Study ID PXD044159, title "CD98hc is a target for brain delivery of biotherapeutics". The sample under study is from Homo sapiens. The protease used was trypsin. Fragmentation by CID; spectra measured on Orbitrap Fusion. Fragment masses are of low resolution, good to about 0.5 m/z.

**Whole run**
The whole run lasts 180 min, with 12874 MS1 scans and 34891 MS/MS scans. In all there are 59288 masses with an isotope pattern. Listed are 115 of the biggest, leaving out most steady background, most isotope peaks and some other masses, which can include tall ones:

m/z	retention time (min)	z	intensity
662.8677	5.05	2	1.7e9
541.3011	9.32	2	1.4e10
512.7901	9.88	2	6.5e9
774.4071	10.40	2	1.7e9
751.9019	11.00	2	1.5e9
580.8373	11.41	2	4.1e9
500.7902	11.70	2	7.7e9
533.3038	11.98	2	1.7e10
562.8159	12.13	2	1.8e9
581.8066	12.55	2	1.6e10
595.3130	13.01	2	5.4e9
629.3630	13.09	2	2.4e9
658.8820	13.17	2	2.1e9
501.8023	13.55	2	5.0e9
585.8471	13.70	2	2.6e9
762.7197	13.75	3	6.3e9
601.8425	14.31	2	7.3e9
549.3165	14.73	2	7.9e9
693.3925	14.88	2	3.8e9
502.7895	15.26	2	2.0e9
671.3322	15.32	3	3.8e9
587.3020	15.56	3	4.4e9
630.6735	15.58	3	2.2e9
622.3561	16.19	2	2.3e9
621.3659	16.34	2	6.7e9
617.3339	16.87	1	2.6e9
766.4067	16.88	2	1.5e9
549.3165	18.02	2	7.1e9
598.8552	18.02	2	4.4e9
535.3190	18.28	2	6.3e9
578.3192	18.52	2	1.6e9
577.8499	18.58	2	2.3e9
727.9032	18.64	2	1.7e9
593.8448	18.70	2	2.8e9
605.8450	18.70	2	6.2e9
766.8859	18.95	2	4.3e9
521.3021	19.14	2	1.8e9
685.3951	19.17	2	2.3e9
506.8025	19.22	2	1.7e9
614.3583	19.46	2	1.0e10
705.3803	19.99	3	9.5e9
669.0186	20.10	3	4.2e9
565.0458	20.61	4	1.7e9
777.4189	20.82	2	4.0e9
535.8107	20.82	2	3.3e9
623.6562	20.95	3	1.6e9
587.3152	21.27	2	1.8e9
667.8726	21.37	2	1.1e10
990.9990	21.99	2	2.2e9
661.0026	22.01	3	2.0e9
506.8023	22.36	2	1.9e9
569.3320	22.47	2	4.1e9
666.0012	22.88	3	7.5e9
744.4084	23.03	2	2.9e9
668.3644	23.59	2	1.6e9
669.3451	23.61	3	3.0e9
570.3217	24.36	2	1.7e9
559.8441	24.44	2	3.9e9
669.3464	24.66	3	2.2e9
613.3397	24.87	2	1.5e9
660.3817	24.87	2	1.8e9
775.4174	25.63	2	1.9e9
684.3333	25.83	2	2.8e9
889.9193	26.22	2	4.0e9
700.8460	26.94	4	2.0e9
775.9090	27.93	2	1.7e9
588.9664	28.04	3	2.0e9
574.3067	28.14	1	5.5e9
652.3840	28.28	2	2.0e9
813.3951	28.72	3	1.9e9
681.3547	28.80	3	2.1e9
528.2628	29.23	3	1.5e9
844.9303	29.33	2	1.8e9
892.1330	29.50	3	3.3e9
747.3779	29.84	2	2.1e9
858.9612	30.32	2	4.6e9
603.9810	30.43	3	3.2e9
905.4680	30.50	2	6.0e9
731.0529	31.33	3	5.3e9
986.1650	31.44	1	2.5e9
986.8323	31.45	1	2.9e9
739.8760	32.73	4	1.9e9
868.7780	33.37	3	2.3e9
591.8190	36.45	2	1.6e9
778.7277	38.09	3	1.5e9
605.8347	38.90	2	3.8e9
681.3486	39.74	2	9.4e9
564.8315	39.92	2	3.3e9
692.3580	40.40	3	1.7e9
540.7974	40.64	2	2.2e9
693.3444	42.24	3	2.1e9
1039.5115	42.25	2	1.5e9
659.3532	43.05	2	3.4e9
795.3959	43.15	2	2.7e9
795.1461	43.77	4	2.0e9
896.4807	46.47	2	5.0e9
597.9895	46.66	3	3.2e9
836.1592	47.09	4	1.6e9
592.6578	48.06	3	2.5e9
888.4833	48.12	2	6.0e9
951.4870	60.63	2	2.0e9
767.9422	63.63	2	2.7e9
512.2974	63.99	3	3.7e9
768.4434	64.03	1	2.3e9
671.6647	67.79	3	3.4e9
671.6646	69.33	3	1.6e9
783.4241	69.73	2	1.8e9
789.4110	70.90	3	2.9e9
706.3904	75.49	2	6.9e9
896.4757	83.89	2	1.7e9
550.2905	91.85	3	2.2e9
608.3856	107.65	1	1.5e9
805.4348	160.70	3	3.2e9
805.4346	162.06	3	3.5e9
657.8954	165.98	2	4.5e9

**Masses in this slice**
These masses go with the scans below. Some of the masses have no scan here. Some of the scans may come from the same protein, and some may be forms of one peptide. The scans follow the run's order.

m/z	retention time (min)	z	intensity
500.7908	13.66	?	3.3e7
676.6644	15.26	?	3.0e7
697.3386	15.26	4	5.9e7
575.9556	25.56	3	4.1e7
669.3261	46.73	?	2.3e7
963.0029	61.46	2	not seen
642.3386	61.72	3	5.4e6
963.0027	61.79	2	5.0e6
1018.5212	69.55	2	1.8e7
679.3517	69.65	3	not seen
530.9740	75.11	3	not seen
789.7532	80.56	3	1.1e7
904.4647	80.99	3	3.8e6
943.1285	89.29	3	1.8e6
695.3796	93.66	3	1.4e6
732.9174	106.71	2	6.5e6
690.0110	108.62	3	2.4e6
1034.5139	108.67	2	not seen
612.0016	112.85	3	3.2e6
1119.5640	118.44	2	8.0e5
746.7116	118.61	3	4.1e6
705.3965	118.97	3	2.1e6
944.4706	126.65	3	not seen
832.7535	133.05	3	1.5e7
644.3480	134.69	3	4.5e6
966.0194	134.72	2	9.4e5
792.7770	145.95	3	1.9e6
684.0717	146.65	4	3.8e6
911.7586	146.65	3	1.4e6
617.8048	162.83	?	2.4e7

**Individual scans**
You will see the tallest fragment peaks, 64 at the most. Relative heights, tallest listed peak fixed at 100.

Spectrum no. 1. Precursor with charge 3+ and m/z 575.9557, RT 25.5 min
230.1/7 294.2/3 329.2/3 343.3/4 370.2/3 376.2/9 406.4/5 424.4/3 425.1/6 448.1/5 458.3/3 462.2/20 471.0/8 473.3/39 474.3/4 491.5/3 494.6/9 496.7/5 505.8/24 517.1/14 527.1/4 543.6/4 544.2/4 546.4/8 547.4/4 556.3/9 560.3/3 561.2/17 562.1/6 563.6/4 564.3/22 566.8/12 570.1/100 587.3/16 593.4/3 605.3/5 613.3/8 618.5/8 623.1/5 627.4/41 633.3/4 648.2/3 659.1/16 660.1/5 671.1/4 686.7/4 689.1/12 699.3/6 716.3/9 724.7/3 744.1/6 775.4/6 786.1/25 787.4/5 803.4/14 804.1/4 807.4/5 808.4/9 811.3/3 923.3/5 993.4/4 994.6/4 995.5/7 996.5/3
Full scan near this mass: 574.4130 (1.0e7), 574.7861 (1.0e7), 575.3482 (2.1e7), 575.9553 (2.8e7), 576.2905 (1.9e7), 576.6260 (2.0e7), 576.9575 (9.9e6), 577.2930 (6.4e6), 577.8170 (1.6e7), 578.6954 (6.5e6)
Peak identities:
ion	m/z
b_3	329.2
y_1	376.2
y_6++	471.0
y_2	473.3
y_2 M+1	474.3
b_8++	505.8
b_9-H2O++	561.2
y_3	587.3
b_5-H2O	605.3
b_5	623.1
b_10++	627.4
y_4	716.3
y_5	803.4
b_7	923.3
Match: RGDFFYHSENPK(tmt)
Confidence: 99%
Source protein: Transmembrane protein 43 (TMEM43, Q9BTV4)

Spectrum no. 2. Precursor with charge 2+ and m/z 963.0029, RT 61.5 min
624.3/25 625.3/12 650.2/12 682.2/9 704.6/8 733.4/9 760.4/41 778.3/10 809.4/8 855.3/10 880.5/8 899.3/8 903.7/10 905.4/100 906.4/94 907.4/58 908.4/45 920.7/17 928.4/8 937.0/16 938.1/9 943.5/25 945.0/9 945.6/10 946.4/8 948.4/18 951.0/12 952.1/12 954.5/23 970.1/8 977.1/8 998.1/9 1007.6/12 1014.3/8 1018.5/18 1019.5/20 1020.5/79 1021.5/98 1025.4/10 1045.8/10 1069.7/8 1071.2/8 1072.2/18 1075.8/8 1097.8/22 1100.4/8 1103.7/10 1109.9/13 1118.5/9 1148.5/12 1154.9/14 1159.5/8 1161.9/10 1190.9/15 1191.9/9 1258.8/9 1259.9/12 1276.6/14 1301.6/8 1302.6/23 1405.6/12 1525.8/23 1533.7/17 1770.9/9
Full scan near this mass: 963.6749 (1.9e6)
Peak identities:
ion	m/z
y_6	624.3
y_6 M+1	625.3
b_3	650.2
b_4-H2O	760.4
b_4	778.3
y_9	905.4
y_10	1018.5
b_6	1020.5
b_9	1301.6
Match: (tmt)-YQEQELPPSPPSAPR
Confidence: 90%
Source protein: Ras-related protein R-Ras (RRAS, P10301)

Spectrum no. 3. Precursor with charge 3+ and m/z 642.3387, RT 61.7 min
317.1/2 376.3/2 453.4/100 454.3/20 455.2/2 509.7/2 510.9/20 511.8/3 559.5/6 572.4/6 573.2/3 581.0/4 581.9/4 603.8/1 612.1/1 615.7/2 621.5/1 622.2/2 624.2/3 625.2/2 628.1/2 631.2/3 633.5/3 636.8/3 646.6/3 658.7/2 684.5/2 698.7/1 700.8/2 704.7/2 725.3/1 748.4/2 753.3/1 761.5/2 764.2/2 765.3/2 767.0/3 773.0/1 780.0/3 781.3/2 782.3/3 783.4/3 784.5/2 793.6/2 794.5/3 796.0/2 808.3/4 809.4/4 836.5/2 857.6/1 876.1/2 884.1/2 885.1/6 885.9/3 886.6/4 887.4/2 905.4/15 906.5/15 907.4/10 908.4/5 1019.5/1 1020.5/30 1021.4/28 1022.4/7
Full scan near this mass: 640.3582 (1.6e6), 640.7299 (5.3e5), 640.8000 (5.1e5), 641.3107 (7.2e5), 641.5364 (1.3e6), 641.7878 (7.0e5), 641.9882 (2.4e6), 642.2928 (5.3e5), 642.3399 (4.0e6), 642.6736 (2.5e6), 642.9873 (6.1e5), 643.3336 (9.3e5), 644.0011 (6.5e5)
The same neutral mass as scan 2, at another charge and at about the same time. Recurring here: that scan's b_6, y_6 and y_9.
Peak identities:
ion	m/z
y_9++	453.4
b_6++	510.9
a_3	622.2
y_6	624.2
y_14++	767.0
y_8	808.3
y_9	905.4
b_6	1020.5
Match: (tmt)-YQEQELPPSPPSAPR
Confidence: 90%
Source protein: Ras-related protein R-Ras (RRAS, P10301)

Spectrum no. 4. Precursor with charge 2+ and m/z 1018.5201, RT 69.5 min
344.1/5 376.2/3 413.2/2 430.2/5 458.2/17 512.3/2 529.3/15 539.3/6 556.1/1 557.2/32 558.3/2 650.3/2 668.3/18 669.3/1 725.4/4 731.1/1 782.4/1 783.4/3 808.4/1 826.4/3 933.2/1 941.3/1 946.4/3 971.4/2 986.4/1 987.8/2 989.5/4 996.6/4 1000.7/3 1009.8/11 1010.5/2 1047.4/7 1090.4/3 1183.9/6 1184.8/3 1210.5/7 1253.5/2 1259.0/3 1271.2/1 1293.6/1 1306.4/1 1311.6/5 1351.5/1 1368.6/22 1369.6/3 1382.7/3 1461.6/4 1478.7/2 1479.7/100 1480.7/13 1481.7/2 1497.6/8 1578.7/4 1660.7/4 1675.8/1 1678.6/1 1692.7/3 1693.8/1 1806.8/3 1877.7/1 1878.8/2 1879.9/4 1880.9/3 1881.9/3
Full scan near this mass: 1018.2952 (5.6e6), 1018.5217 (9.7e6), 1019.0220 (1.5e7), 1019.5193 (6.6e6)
Peak identities:
ion	m/z
b_1	344.1
y_1	376.2
a_2	430.2
b_2	458.2
a_3	529.3
b_3	557.2
b_3 M+1	558.3
y_3-H2O	650.3
y_3	668.3
y_3 M+1	669.3
b_5	725.4
y_4	783.4
b_6-H2O	808.4
b_6	826.4
y_5	946.4
b_7-H2O	971.4
b_7	989.5
p-H2O++	1009.8
y_6	1047.4
b_8	1090.4
y_7	1210.5
b_9	1253.5
y_8-H2O	1293.6
y_8	1311.6
b_10-NH3	1351.5
b_10	1368.6
b_10 M+1	1369.6
y_9	1382.7
y_10-H2O	1461.6
y_10	1479.7
b_11	1497.6
y_11	1578.7
b_12	1660.7
y_12	1692.7
y_12 M+1	1693.8
Match: (tmt)-NNVPATYTYDEYK(tmt)
Confidence: 99%
Source protein: Collagen alpha-2(VIII) chain (COL8A2, P25067)

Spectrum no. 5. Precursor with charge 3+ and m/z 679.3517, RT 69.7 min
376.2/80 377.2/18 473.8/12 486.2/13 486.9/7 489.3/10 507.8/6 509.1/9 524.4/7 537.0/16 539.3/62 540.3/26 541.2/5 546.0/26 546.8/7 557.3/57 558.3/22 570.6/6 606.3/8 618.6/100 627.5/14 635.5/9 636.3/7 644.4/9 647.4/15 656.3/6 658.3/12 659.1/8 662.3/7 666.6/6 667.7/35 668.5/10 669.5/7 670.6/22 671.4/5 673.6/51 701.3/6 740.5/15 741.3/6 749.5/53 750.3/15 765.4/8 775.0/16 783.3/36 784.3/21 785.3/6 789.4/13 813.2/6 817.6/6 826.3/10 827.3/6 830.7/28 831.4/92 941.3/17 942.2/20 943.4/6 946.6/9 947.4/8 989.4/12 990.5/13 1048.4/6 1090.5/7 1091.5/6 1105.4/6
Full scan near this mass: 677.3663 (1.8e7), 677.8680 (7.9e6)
Same neutral mass as scan 4, in a different charge state and at about the same time. Recurring here: that scan's b_3, b_6, b_7, b_8, y_1, y_4 and y_5.
Peak identities:
ion	m/z
y_1	376.2
y_1 M+1	377.2
y_5++	473.8
b_7-H2O++	486.2
y_6++	524.4
y_2	539.3
b_8++	546.0
b_3	557.3
b_3 M+1	558.3
y_7++	606.3
b_9-H2O++	618.6
b_9++	627.5
y_8-H2O++	647.4
y_8++	656.3
p-H2O+++	673.6
y_10++ or b_11-H2O++	740.5
b_11++	749.5
y_4-H2O	765.4
y_4	783.3
y_4 M+1	784.3
b_6	826.3
b_6 M+1	827.3
y_5	946.6
b_7	989.4
b_8	1090.5
b_8 M+1	1091.5
Match: (tmt)-NNVPATYTYDEYK(tmt)
Confidence: 99%
Source protein: Collagen alpha-2(VIII) chain (COL8A2, P25067)

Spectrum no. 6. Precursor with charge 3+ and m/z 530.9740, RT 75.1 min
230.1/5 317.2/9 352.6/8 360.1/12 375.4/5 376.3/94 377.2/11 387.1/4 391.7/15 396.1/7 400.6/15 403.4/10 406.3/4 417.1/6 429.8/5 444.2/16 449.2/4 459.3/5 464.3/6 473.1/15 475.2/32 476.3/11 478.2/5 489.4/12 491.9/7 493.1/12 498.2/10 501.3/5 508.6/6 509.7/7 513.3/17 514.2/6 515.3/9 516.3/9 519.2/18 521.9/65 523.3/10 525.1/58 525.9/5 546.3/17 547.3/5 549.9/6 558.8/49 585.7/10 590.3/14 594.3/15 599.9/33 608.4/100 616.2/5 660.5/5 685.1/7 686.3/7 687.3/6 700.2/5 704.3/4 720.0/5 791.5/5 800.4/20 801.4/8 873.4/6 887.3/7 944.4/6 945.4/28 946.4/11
Peak identities:
ion	m/z
y_4++	352.6
y_1	376.3
y_1 M+1	377.2
b_5-H2O++	391.7
y_5++	396.1
b_5++	400.6
a_2 or b_6++	444.2
y_2	475.2
y_2 M+1	476.3
b_7++	501.3
p-H2O+++	525.1
b_8++	558.8
y_3	590.3
b_9++	608.4
y_4	704.3
b_5	800.4
b_5 M+1	801.4
Match: (tmt)-ELQSLSNDVK(tmt)
Confidence: 99%
Source protein: Multimerin-2 (MMRN2, Q9H8L6)

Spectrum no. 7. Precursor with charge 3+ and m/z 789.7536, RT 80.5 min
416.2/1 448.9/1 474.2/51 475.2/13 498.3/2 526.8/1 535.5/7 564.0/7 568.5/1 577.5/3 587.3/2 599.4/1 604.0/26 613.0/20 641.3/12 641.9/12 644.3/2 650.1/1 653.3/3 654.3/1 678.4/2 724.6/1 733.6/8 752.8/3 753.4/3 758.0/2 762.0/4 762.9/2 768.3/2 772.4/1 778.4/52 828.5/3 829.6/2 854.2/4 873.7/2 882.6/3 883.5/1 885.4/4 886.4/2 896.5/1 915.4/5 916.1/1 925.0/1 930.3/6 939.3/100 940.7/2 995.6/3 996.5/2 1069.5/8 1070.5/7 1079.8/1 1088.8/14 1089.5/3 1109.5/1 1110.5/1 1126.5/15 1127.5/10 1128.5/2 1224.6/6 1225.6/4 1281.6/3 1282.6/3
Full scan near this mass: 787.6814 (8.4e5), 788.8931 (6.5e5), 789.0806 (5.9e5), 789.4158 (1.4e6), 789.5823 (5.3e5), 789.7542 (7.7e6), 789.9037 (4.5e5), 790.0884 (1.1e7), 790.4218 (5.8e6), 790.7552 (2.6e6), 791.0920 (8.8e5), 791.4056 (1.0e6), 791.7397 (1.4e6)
Peak identities: no ion series assigned
Match: none found

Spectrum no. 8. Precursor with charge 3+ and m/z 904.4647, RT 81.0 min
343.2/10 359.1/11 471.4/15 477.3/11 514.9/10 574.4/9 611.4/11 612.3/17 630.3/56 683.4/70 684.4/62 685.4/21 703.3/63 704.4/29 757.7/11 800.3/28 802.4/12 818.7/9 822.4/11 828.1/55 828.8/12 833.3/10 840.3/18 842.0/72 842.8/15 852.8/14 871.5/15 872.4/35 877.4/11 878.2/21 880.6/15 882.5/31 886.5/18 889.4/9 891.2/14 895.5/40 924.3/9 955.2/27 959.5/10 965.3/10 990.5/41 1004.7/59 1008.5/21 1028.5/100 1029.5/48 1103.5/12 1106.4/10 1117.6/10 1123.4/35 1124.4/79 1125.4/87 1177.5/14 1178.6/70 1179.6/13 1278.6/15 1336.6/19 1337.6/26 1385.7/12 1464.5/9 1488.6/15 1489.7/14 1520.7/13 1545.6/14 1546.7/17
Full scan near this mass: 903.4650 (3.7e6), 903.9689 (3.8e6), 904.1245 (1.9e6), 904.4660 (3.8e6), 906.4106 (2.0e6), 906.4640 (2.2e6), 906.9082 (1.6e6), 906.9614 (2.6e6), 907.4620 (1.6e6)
Peak identities:
ion	m/z
y_1-NH3	359.1
y_2	477.3
y_7++	514.9
y_17+++	683.4
y_4	703.3
y_4 M+1	704.4
y_5	802.4
b_14++	842.0
b_16++	955.2
b_17++	1004.7
y_7	1028.5
y_7 M+1	1029.5
y_19++	1103.5
b_19++	1117.6
y_10	1337.6
b_12	1488.6
b_12 M+1	1489.7
b_13	1545.6
Match: (tmt)-YLSASEYGSSVDGHPEVPETK(tmt) selected as M+1
Confidence: 75%
Also possible: other, probability 25%
Source protein: Actin filament-associated protein 1-like 2 (AFAP1L2, Q8N4X5), if the peptide is right

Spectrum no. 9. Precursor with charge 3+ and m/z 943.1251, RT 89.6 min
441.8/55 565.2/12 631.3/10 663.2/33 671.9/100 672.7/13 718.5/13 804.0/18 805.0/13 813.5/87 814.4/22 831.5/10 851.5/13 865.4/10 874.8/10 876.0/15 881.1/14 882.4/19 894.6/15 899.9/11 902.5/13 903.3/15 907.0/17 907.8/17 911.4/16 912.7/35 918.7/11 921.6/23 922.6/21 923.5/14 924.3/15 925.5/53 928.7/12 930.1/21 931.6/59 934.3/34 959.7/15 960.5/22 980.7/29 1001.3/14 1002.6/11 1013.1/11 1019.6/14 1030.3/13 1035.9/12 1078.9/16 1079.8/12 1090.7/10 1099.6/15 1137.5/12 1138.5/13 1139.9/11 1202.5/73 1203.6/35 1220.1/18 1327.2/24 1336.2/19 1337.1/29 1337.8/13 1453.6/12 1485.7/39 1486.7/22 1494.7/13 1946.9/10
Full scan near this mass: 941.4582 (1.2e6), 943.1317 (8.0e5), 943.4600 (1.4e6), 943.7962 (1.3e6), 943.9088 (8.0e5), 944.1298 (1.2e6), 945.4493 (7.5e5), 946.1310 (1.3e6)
Peak identities:
ion	m/z
y_9++	441.8
y_5-NH3	565.2
b_4	631.3
y_13++	671.9
b_5	718.5
y_16++ or y_24+++	813.5
b_6	831.5
y_9-NH3	865.4
y_9	882.4
b_15-H2O++	907.0
y_18-H2O++	925.5
y_18++	934.3
b_7	960.5
b_19-H2O++	1078.9
b_9	1202.5
b_9 M+1	1203.6
b_24++	1327.2
b_12	1485.7
b_12 M+1	1486.7
Match: (tmt)-C(cam)GALSLELEPADC(cam)GQDTAGAPPGRR
Confidence: 90%
Source protein: Heat shock 70 kDa protein 12B (HSPA12B, Q96MM6)

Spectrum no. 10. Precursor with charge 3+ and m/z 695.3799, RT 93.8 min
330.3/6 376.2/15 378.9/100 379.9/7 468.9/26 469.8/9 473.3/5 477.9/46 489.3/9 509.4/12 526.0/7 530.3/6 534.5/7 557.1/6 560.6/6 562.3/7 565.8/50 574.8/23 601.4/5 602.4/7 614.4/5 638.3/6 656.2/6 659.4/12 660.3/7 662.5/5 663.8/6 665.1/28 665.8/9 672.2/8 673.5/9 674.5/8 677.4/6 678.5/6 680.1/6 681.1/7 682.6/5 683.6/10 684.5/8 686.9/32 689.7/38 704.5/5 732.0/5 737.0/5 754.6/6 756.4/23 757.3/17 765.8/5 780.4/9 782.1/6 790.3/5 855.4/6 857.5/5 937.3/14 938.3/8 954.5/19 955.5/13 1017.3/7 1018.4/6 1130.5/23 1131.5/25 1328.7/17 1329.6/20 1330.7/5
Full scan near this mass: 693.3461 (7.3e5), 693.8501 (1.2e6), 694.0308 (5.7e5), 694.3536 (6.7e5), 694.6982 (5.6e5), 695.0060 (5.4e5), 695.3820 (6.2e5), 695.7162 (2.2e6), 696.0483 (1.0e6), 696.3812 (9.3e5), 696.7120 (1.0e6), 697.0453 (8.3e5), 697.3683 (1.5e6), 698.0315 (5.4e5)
Peak identities:
ion	m/z
y_4++	330.3
y_1	376.2
y_5++	378.9
y_7++	477.9
b_9++	509.4
y_8++	534.5
y_3	562.3
b_10++	565.8
b_11++	614.4
b_6	638.3
y_4	659.4
b_12++	665.1
y_10++	673.5
p-H2O+++	689.7
y_5	756.4
y_12++	780.4
b_15++	790.3
y_6	857.5
y_7	954.5
y_7 M+1	955.5
b_9	1017.3
b_10	1130.5
b_12	1328.7
Match: RDPGVITYDLPTPPGEK(tmt)
Confidence: 99%
Source protein: Valine--tRNA ligase (VARS1, P26640)

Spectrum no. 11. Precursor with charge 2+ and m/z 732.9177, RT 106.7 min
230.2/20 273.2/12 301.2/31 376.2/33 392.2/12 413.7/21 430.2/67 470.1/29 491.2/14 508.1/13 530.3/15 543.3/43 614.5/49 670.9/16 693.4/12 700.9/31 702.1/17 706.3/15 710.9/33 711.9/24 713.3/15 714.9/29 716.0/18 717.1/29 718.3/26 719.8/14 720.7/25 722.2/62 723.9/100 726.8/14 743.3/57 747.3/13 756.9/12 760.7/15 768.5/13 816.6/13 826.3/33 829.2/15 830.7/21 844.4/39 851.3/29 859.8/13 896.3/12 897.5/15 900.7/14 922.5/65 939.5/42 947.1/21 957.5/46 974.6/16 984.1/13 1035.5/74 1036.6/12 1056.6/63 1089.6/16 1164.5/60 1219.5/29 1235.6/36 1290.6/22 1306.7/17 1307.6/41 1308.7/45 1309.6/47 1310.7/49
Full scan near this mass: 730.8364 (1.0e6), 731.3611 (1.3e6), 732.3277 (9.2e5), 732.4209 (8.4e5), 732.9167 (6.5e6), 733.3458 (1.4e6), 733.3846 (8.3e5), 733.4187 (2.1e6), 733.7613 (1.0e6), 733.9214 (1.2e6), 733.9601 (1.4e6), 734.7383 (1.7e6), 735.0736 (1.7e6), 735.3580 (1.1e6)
Peak identities:
ion	m/z
a_1	273.2
b_1	301.2
y_3-NH3	392.2
b_2	430.2
y_4-NH3	491.2
y_4	508.1
b_3	543.3
b_4	614.5
y_6	722.2
p-H2O++	723.9
b_5	743.3
b_6	844.4
y_7	851.3
y_8	922.5
b_7-H2O	939.5
b_7	957.5
y_9	1035.5
y_9 M+1	1036.6
b_8	1056.6
y_10	1164.5
b_9	1219.5
b_10	1290.6
Match: (tmt)-AELAETIVYAR
Confidence: 99%
Source protein: Coiled-coil domain-containing protein 3 (CCDC3, Q9BQI4)

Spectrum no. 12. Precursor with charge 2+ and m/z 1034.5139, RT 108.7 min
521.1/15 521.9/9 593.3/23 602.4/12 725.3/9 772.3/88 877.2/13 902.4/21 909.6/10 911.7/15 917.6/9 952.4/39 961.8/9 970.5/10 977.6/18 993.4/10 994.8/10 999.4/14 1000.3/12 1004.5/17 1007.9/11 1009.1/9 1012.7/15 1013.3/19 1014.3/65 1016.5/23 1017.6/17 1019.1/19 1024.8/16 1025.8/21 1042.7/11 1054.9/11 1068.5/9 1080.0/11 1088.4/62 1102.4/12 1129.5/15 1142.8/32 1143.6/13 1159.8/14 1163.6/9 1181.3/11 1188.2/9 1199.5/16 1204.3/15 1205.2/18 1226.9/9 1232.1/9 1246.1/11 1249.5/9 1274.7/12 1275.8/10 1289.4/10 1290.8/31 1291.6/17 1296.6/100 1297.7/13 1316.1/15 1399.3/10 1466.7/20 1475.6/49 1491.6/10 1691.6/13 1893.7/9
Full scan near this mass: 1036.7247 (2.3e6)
Peak identities:
ion	m/z
b_3	593.3
y_5	602.4
y_7	772.3
p-H2O++	1025.8
b_7	1068.5
y_10 or b_8-H2O	1163.6
b_9	1296.6
b_9 M+1	1297.7
b_11	1466.7
y_13	1475.6
y_15	1691.6
Match: (tmt)-FSEPNTYIDGLPSQDR
Confidence: 99%
Source protein: Actin filament-associated protein 1-like 2 (AFAP1L2, Q8N4X5)

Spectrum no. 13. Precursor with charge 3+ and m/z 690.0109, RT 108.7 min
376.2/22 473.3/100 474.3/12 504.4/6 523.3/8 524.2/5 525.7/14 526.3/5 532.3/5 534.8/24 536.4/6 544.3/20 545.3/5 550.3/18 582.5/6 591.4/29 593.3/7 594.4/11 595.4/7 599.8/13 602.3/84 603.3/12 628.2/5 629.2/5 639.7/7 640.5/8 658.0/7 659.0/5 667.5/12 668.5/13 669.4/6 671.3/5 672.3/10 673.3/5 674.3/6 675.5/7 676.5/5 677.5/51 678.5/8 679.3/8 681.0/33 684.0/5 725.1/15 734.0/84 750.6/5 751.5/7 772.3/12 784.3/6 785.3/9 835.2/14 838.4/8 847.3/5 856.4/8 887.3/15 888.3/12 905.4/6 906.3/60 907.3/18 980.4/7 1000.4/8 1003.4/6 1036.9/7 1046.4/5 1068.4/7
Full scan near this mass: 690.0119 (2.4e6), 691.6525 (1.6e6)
The same neutral mass as scan 12, in a different charge state and at about the same time. Shared peaks include scan 12's b_3, b_7, y_5 and y_7.
Peak identities:
ion	m/z
b_7++	534.8
b_8++	591.4
b_3	593.3
y_5	602.3
y_5 M+1	603.3
b_10-H2O++	668.5
b_4-H2O	672.3
b_4-H2O M+1	673.3
b_10++	677.5
y_12-H2O++	681.0
b_11-H2O++	725.1
b_11++	734.0
y_7	772.3
y_8	887.3
b_6	905.4
y_9	1000.4
b_7	1068.4
Match: (tmt)-FSEPNTYIDGLPSQDR
Confidence: 90%
Source protein: Actin filament-associated protein 1-like 2 (AFAP1L2, Q8N4X5)

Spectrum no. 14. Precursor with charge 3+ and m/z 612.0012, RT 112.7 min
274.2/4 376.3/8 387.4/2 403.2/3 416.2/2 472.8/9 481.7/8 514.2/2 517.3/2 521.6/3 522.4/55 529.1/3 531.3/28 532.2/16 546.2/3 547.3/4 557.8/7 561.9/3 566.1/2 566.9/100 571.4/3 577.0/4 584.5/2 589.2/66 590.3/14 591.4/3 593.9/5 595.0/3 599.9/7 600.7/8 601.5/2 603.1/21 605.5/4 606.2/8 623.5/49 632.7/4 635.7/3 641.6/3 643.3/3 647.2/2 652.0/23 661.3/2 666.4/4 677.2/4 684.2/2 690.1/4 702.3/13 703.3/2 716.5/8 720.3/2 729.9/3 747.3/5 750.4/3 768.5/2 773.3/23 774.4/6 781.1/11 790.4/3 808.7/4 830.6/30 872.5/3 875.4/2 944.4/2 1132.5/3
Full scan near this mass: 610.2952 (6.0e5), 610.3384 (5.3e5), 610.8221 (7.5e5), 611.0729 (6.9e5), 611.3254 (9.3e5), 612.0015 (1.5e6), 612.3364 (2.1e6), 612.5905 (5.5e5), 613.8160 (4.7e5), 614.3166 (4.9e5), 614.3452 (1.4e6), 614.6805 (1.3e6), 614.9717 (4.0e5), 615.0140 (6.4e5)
Peak identities:
ion	m/z
y_2	274.2
y_3	403.2
b_7-H2O++	472.8
b_7++	481.7
y_4-H2O	514.2
b_8-H2O++	522.4
b_8++	531.3
y_4	532.2
b_3	547.3
b_9++	566.9
y_5	589.2
y_5 M+1	590.3
b_10++	623.5
b_11++	652.0
y_6	702.3
y_6 M+1	703.3
b_12++	716.5
b_5	747.3
y_7	773.3
y_7 M+1	774.4
b_13++	781.1
b_14++	830.6
y_8	872.5
b_6	875.4
b_9	1132.5
Match: (tmt)-FVAAEQSVALGEEVR
Confidence: 99%
Source protein: Heat shock 70 kDa protein 12B (HSPA12B, Q96MM6)

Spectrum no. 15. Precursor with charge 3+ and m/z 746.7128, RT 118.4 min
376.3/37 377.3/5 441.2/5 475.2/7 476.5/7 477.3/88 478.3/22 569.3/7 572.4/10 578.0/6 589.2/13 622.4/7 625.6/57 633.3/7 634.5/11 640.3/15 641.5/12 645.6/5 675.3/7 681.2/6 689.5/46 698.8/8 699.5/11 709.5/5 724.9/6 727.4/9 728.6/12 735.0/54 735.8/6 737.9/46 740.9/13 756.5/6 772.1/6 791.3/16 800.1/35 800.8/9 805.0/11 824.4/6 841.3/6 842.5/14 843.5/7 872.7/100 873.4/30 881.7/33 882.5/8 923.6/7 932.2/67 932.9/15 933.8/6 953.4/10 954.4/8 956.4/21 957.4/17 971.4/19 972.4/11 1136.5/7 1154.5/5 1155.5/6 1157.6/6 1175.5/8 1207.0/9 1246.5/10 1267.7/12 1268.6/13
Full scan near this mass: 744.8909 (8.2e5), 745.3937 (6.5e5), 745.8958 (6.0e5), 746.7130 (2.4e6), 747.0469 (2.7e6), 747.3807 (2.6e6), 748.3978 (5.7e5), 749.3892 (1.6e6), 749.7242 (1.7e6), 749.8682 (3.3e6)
Peak identities:
ion	m/z
y_1	376.3
b_1	377.3
y_2	477.3
y_2 M+1	478.3
y_3-H2O	622.4
b_9-H2O++	625.6
b_9++	634.5
y_3	640.3
b_10++	698.8
y_10++	699.5
y_4-H2O	709.5
y_4	727.4
p-H2O+++	740.9
b_11++	756.5
b_12++	800.1
b_5	841.3
y_5	842.5
y_5 M+1	843.5
b_13++ or y_13++	881.7
b_14++	932.2
y_6-H2O	953.4
b_6	956.4
y_6	971.4
y_6 M+1	972.4
b_8-H2O	1136.5
b_8	1154.5
b_9	1267.7
Match: (tmt)-FVSDYDPTIEDSYTK(tmt)
Confidence: 99%
Source protein: Ras-related protein R-Ras (RRAS, P10301)

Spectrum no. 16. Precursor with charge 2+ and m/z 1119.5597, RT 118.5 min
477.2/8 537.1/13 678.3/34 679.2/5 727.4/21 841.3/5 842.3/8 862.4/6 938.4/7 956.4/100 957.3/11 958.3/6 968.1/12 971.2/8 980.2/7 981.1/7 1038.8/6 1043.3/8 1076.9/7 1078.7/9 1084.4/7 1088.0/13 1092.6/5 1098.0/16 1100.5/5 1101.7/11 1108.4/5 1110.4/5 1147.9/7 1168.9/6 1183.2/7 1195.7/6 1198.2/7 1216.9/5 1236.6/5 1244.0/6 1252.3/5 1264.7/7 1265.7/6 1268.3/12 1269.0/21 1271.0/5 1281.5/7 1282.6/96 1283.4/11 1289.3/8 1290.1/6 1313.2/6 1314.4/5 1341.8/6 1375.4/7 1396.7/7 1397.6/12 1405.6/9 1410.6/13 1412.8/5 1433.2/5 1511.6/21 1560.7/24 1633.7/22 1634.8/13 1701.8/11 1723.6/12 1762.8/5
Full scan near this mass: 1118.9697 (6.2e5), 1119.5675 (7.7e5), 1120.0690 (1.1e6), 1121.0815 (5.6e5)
Same neutral mass as scan 15, at another charge and at about the same time. Shared peaks include that scan's b_5, b_6, y_2, y_4 and y_5.
Peak identities:
ion	m/z
y_2	477.2
b_4	678.3
b_4 M+1	679.2
y_4	727.4
b_5	841.3
y_5	842.3
b_6-H2O	938.4
b_6	956.4
b_6 M+1	957.3
y_7	1084.4
y_9-H2O	1264.7
y_9-H2O M+1	1265.7
y_9	1282.6
b_10	1396.7
y_10	1397.6
b_11	1511.6
y_11	1560.7
y_13	1762.8
Match: (tmt)-FVSDYDPTIEDSYTK(tmt)
Confidence: 99%
Source protein: Ras-related protein R-Ras (RRAS, P10301)

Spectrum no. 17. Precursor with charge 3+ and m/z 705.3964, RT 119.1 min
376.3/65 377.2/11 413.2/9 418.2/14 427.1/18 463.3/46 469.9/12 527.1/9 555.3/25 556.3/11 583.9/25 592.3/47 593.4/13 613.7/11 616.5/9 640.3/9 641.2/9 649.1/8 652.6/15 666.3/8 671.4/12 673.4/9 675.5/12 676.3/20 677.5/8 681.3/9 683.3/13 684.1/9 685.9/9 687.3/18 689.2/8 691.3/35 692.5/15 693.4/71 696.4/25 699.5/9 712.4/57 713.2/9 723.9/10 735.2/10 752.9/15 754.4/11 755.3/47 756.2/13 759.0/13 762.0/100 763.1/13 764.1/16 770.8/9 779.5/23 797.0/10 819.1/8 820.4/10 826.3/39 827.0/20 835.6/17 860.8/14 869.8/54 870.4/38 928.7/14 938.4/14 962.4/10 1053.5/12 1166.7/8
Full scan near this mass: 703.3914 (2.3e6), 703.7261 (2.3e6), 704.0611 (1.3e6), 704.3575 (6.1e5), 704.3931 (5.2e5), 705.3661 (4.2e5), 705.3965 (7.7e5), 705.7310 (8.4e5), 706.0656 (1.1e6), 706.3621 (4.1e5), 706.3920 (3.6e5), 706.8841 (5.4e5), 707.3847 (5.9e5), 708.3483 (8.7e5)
Peak identities:
ion	m/z
y_1	376.3
y_1 M+1	377.2
b_2	418.2
y_2	463.3
b_8++	469.9
b_10++	583.9
y_3	592.3
y_3 M+1	593.4
y_4-H2O	673.4
b_5	683.3
y_4	691.3
y_4 M+1	692.5
p-H2O+++	699.5
b_12++	712.4
b_13-H2O++	752.9
b_6	754.4
b_13++	762.0
y_5	820.4
b_14++	826.3
b_15++	869.8
b_8	938.4
b_9	1053.5
b_10	1166.7
Match: (tmt)-STPPAAALDLQEVESK(tmt)
Confidence: 99%
Source protein: Sorting nexin-18 (SNX18, Q96RF0)

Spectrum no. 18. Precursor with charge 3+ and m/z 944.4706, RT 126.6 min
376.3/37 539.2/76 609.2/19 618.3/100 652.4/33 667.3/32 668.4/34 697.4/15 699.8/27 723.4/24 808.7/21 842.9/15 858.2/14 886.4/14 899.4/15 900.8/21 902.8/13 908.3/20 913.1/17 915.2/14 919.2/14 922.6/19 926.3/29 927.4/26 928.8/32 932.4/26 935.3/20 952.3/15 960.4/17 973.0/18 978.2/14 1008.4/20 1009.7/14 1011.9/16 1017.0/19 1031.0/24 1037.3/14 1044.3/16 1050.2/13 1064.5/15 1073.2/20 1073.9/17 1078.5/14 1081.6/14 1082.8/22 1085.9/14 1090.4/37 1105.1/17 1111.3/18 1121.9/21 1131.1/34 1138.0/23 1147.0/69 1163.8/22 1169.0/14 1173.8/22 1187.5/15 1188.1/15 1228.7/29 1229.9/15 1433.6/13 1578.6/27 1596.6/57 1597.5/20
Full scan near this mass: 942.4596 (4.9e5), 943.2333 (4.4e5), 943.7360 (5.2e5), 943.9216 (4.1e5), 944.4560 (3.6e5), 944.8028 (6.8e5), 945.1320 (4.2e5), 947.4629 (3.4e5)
Peak identities:
ion	m/z
y_1	376.3
y_2	539.2
y_9++	618.3
y_3	652.4
b_12++	667.3
y_10++	699.8
y_4	723.4
y_15++	1008.4
b_20-H2O++	1081.6
b_20++	1090.4
y_18++	1131.1
b_21-H2O++	1138.0
b_21++	1147.0
y_19++	1188.1
b_22++	1228.7
b_13	1433.6
b_14-H2O	1578.6
b_14	1596.6
b_14 M+1	1597.5
Match: NTEILTGSWSDQTYPEGTQAIYK(tmt)
Confidence: 99%
Source protein: Complement factor H (CFH, P08603)

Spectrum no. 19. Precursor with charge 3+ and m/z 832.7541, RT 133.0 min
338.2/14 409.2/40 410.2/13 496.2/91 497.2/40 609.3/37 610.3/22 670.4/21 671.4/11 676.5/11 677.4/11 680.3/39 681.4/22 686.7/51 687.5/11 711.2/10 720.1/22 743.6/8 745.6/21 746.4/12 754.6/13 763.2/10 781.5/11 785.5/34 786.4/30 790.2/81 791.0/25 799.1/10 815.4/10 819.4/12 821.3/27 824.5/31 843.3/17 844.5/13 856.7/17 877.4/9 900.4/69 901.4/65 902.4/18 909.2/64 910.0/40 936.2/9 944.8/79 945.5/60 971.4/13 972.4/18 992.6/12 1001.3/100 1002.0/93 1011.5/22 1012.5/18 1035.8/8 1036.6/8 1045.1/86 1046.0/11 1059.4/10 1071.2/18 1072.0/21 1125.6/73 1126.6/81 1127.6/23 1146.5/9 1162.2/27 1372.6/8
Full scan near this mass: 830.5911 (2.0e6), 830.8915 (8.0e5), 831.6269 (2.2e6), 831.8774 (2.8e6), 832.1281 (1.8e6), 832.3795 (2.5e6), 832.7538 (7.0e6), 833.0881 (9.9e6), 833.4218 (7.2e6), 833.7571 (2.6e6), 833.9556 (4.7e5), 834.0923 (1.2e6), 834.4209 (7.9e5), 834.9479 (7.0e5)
Peak identities:
ion	m/z
y_2	338.2
y_3	409.2
y_3 M+1	410.2
y_4	496.2
y_4 M+1	497.2
y_5	609.3
b_4	670.4
b_4 M+1	671.4
b_10++	676.5
y_13-H2O++	677.4
y_6	680.3
y_6 M+1	681.4
y_13++	686.7
b_11++	720.1
y_14++	743.6
b_12++	763.2
b_5	785.5
y_7	843.3
y_16++	856.7
y_8	900.4
b_15++	909.2
b_16++	944.8
y_9	971.4
b_17++	1001.3
b_7	1011.5
b_7 M+1	1012.5
b_19-H2O++	1071.2
b_8	1125.6
Match: (tmt)-VLEVDPENPESSAGYAISAYR
Confidence: 99%
Source protein: Antiviral innate immune response effector IFIT1 (IFIT1, P09914)

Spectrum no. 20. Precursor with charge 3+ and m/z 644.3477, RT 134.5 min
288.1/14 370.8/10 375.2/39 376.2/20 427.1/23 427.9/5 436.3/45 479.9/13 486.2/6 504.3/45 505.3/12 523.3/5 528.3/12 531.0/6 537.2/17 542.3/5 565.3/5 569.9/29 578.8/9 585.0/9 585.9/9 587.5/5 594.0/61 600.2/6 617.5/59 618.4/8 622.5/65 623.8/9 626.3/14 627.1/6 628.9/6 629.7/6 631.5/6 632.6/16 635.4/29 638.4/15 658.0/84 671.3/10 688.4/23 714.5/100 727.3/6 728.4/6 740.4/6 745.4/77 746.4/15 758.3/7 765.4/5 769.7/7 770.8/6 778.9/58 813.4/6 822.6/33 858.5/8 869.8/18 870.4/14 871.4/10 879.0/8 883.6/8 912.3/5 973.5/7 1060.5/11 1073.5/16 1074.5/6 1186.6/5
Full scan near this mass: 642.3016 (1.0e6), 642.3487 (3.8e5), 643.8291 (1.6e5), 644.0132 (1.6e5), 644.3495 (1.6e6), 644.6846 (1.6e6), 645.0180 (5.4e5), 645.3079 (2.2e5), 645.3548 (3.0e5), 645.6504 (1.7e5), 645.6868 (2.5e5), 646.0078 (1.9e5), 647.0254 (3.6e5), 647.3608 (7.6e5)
Peak identities:
ion	m/z
y_2	288.1
y_3	375.2
b_6++	436.3
b_7++	479.9
y_4-H2O	486.2
y_4	504.3
y_4 M+1	505.3
b_8-H2O++	528.3
y_10++	531.0
b_8++	537.2
b_3	542.3
y_11-NH3++ or y_11-H2O++	578.8
b_9-H2O++	585.0
y_11++	587.5
b_9++	594.0
y_5	617.5
y_5 M+1	618.4
b_10++	622.5
p-H2O+++	638.4
b_11++	658.0
b_4	671.3
y_6	688.4
b_12++	714.5
y_7-H2O	727.3
y_7-NH3	728.4
b_5-H2O	740.4
y_7	745.4
y_7 M+1	746.4
b_5	758.3
b_13++	778.9
b_14-H2O++	813.4
b_14++	822.6
y_8	858.5
b_15++	879.0
y_9	973.5
y_10	1060.5
b_8	1073.5
b_8 M+1	1074.5
b_9	1186.6
Match: (tmt)-SPQESLSDLGAIESLR
Confidence: 99%
Source protein: Syndetin (VPS50, Q96JG6)

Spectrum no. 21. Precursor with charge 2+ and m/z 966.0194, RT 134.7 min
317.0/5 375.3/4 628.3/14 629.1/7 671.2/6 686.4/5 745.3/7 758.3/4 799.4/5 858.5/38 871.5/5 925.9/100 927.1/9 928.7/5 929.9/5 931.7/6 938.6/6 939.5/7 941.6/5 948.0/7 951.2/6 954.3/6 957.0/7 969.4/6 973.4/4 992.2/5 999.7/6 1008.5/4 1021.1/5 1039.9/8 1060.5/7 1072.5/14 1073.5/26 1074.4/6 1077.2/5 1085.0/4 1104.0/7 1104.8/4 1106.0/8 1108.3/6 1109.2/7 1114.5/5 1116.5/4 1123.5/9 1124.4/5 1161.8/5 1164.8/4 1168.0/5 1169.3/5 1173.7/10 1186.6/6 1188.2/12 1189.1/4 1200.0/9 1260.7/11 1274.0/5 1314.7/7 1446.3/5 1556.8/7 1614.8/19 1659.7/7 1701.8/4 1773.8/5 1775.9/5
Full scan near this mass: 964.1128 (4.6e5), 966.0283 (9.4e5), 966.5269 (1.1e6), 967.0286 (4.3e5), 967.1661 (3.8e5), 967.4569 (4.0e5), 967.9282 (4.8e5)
Same neutral mass as scan 20, at another charge and at about the same time. The peaks in common include that scan's b_5, b_8, b_9, y_3, y_7, y_8 and y_10.
Peak identities:
ion	m/z
y_3	375.3
y_7	745.3
b_5	758.3
y_8	858.5
b_6	871.5
b_7-NH3	941.6
p-H2O++	957.0
y_10	1060.5
b_8	1073.5
b_8 M+1	1074.4
y_11	1173.7
b_9	1186.6
y_12	1260.7
b_11	1314.7
b_13	1556.8
y_15	1614.8
Match: (tmt)-SPQESLSDLGAIESLR
Confidence: 99%
Source protein: Syndetin (VPS50, Q96JG6)

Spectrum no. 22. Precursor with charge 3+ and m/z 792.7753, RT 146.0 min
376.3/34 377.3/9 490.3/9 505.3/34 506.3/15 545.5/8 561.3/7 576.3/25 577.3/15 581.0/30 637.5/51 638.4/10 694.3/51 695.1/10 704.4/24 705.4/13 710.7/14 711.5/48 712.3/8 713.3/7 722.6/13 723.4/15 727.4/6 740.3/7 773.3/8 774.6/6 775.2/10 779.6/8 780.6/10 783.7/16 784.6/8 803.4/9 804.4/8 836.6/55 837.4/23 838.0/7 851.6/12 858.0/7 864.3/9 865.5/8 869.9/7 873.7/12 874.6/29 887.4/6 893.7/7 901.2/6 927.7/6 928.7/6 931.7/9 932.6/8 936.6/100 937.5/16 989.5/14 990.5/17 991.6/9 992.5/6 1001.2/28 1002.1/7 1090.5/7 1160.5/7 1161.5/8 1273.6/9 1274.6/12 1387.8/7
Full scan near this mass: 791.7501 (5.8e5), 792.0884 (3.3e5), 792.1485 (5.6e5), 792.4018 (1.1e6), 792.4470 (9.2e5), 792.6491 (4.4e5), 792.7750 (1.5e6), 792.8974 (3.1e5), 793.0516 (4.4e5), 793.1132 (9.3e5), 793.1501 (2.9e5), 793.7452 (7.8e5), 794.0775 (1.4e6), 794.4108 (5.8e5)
Peak identities:
ion	m/z
y_1	376.3
y_1 M+1	377.3
y_2	505.3
y_2 M+1	506.3
y_3	576.3
b_10++	637.5
b_11++	694.3
y_4	704.4
y_4 M+1	705.4
b_12++	723.4
y_5	803.4
b_14++	836.6
b_15++	901.2
b_16++	936.6
y_7	989.5
b_17++	1001.2
b_8	1090.5
b_9	1161.5
b_10	1274.6
b_11	1387.8
Match: (tmt)-STIN(deam)ESDIAILGEVQAEK(tmt)
Confidence: 75%
Also possible: other, probability 25%
Source protein: ABC-type organic anion transporter ABCA8 (ABCA8, O94911), if the peptide is right

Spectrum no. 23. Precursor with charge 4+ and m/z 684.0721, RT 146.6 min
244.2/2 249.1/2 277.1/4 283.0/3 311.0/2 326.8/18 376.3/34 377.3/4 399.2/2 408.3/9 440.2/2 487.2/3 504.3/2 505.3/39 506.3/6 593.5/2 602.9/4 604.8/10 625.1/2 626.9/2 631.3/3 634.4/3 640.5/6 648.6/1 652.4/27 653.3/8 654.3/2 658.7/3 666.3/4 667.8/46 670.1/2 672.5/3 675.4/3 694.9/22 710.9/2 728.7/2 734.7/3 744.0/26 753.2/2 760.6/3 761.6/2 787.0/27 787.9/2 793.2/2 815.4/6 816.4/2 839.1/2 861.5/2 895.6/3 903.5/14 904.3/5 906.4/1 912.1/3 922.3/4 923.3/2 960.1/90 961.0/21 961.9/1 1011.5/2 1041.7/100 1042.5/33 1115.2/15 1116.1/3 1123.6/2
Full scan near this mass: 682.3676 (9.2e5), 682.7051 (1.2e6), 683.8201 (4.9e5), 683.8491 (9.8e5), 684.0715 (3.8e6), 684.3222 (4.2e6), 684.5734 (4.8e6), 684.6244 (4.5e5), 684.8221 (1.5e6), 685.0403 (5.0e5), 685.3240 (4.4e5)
Peak identities:
ion	m/z
y_3++	326.8
y_1	376.3
y_1 M+1	377.3
y_4++	408.3
y_2-H2O	487.2
y_2	505.3
y_2 M+1	506.3
y_12+++	604.8
y_3	652.4
y_3 M+1	653.3
b_16+++	694.9
b_12-H2O++ or b_17+++	744.0
b_18+++	787.0
y_4	815.4
y_4 M+1	816.4
b_14++	903.5
b_7	922.3
b_7 M+1	923.3
b_15++	960.1
b_16++	1041.7
b_17++	1115.2
Match: DYYHDLDPEEARDWLYFEK(tmt)
Confidence: 99%
Source protein: Heat shock 70 kDa protein 12B (HSPA12B, Q96MM6)

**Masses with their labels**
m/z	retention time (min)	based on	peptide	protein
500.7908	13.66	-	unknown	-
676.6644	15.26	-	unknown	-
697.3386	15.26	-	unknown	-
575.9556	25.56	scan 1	RGDFFYHSENPK(tmt)	TMEM43
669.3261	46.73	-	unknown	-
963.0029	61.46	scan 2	(tmt)-YQEQELPPSPPSAPR	RRAS
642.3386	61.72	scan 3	(tmt)-YQEQELPPSPPSAPR	RRAS
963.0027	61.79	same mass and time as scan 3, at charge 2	(tmt)-YQEQELPPSPPSAPR	RRAS
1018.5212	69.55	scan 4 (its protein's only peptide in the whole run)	(tmt)-NNVPATYTYDEYK(tmt)	COL8A2 (rests on one peptide)
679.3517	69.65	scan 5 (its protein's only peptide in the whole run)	(tmt)-NNVPATYTYDEYK(tmt)	COL8A2 (rests on one peptide)
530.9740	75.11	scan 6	(tmt)-ELQSLSNDVK(tmt)	MMRN2
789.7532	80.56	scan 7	unknown	-
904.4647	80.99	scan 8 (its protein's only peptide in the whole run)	(tmt)-YLSASEYGSSVDGHPEVPETK(tmt) selected as M+1 (uncertain)	AFAP1L2, if the peptide is right (rests on one peptide)
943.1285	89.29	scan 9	(tmt)-C(cam)GALSLELEPADC(cam)GQDTAGAPPGRR	HSPA12B
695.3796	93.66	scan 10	RDPGVITYDLPTPPGEK(tmt)	VARS1
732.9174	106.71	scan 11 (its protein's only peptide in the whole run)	(tmt)-AELAETIVYAR	CCDC3 (rests on one peptide)
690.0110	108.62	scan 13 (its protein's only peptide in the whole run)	(tmt)-FSEPNTYIDGLPSQDR	AFAP1L2 (rests on one peptide)
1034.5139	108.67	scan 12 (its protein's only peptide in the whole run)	(tmt)-FSEPNTYIDGLPSQDR	AFAP1L2 (rests on one peptide)
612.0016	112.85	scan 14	(tmt)-FVAAEQSVALGEEVR	HSPA12B
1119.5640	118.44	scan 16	(tmt)-FVSDYDPTIEDSYTK(tmt)	RRAS
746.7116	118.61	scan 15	(tmt)-FVSDYDPTIEDSYTK(tmt)	RRAS
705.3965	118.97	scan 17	(tmt)-STPPAAALDLQEVESK(tmt)	SNX18
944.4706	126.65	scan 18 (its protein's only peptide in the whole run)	NTEILTGSWSDQTYPEGTQAIYK(tmt)	CFH (rests on one peptide)
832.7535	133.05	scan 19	(tmt)-VLEVDPENPESSAGYAISAYR	IFIT1
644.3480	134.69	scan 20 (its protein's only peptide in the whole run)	(tmt)-SPQESLSDLGAIESLR	VPS50 (rests on one peptide)
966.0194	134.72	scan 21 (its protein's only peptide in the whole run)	(tmt)-SPQESLSDLGAIESLR	VPS50 (rests on one peptide)
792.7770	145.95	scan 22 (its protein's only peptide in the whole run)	(tmt)-STIN(deam)ESDIAILGEVQAEK(tmt) (uncertain)	ABCA8, if the peptide is right (rests on one peptide)
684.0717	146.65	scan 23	DYYHDLDPEEARDWLYFEK(tmt)	HSPA12B
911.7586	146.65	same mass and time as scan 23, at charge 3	DYYHDLDPEEARDWLYFEK(tmt)	HSPA12B
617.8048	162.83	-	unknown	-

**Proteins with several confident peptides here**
- Scans 2, 3, 15 and 16: 2 peptides of Ras-related protein R-Ras (RRAS, P10301). These scans cover residues 54-68 and 193-207 of its 218 residues.
- Scans 9, 14 and 23: 3 peptides of Heat shock 70 kDa protein 12B (HSPA12B, Q96MM6). These scans cover residues 124-142, 577-591 and 627-651 of its 686 residues.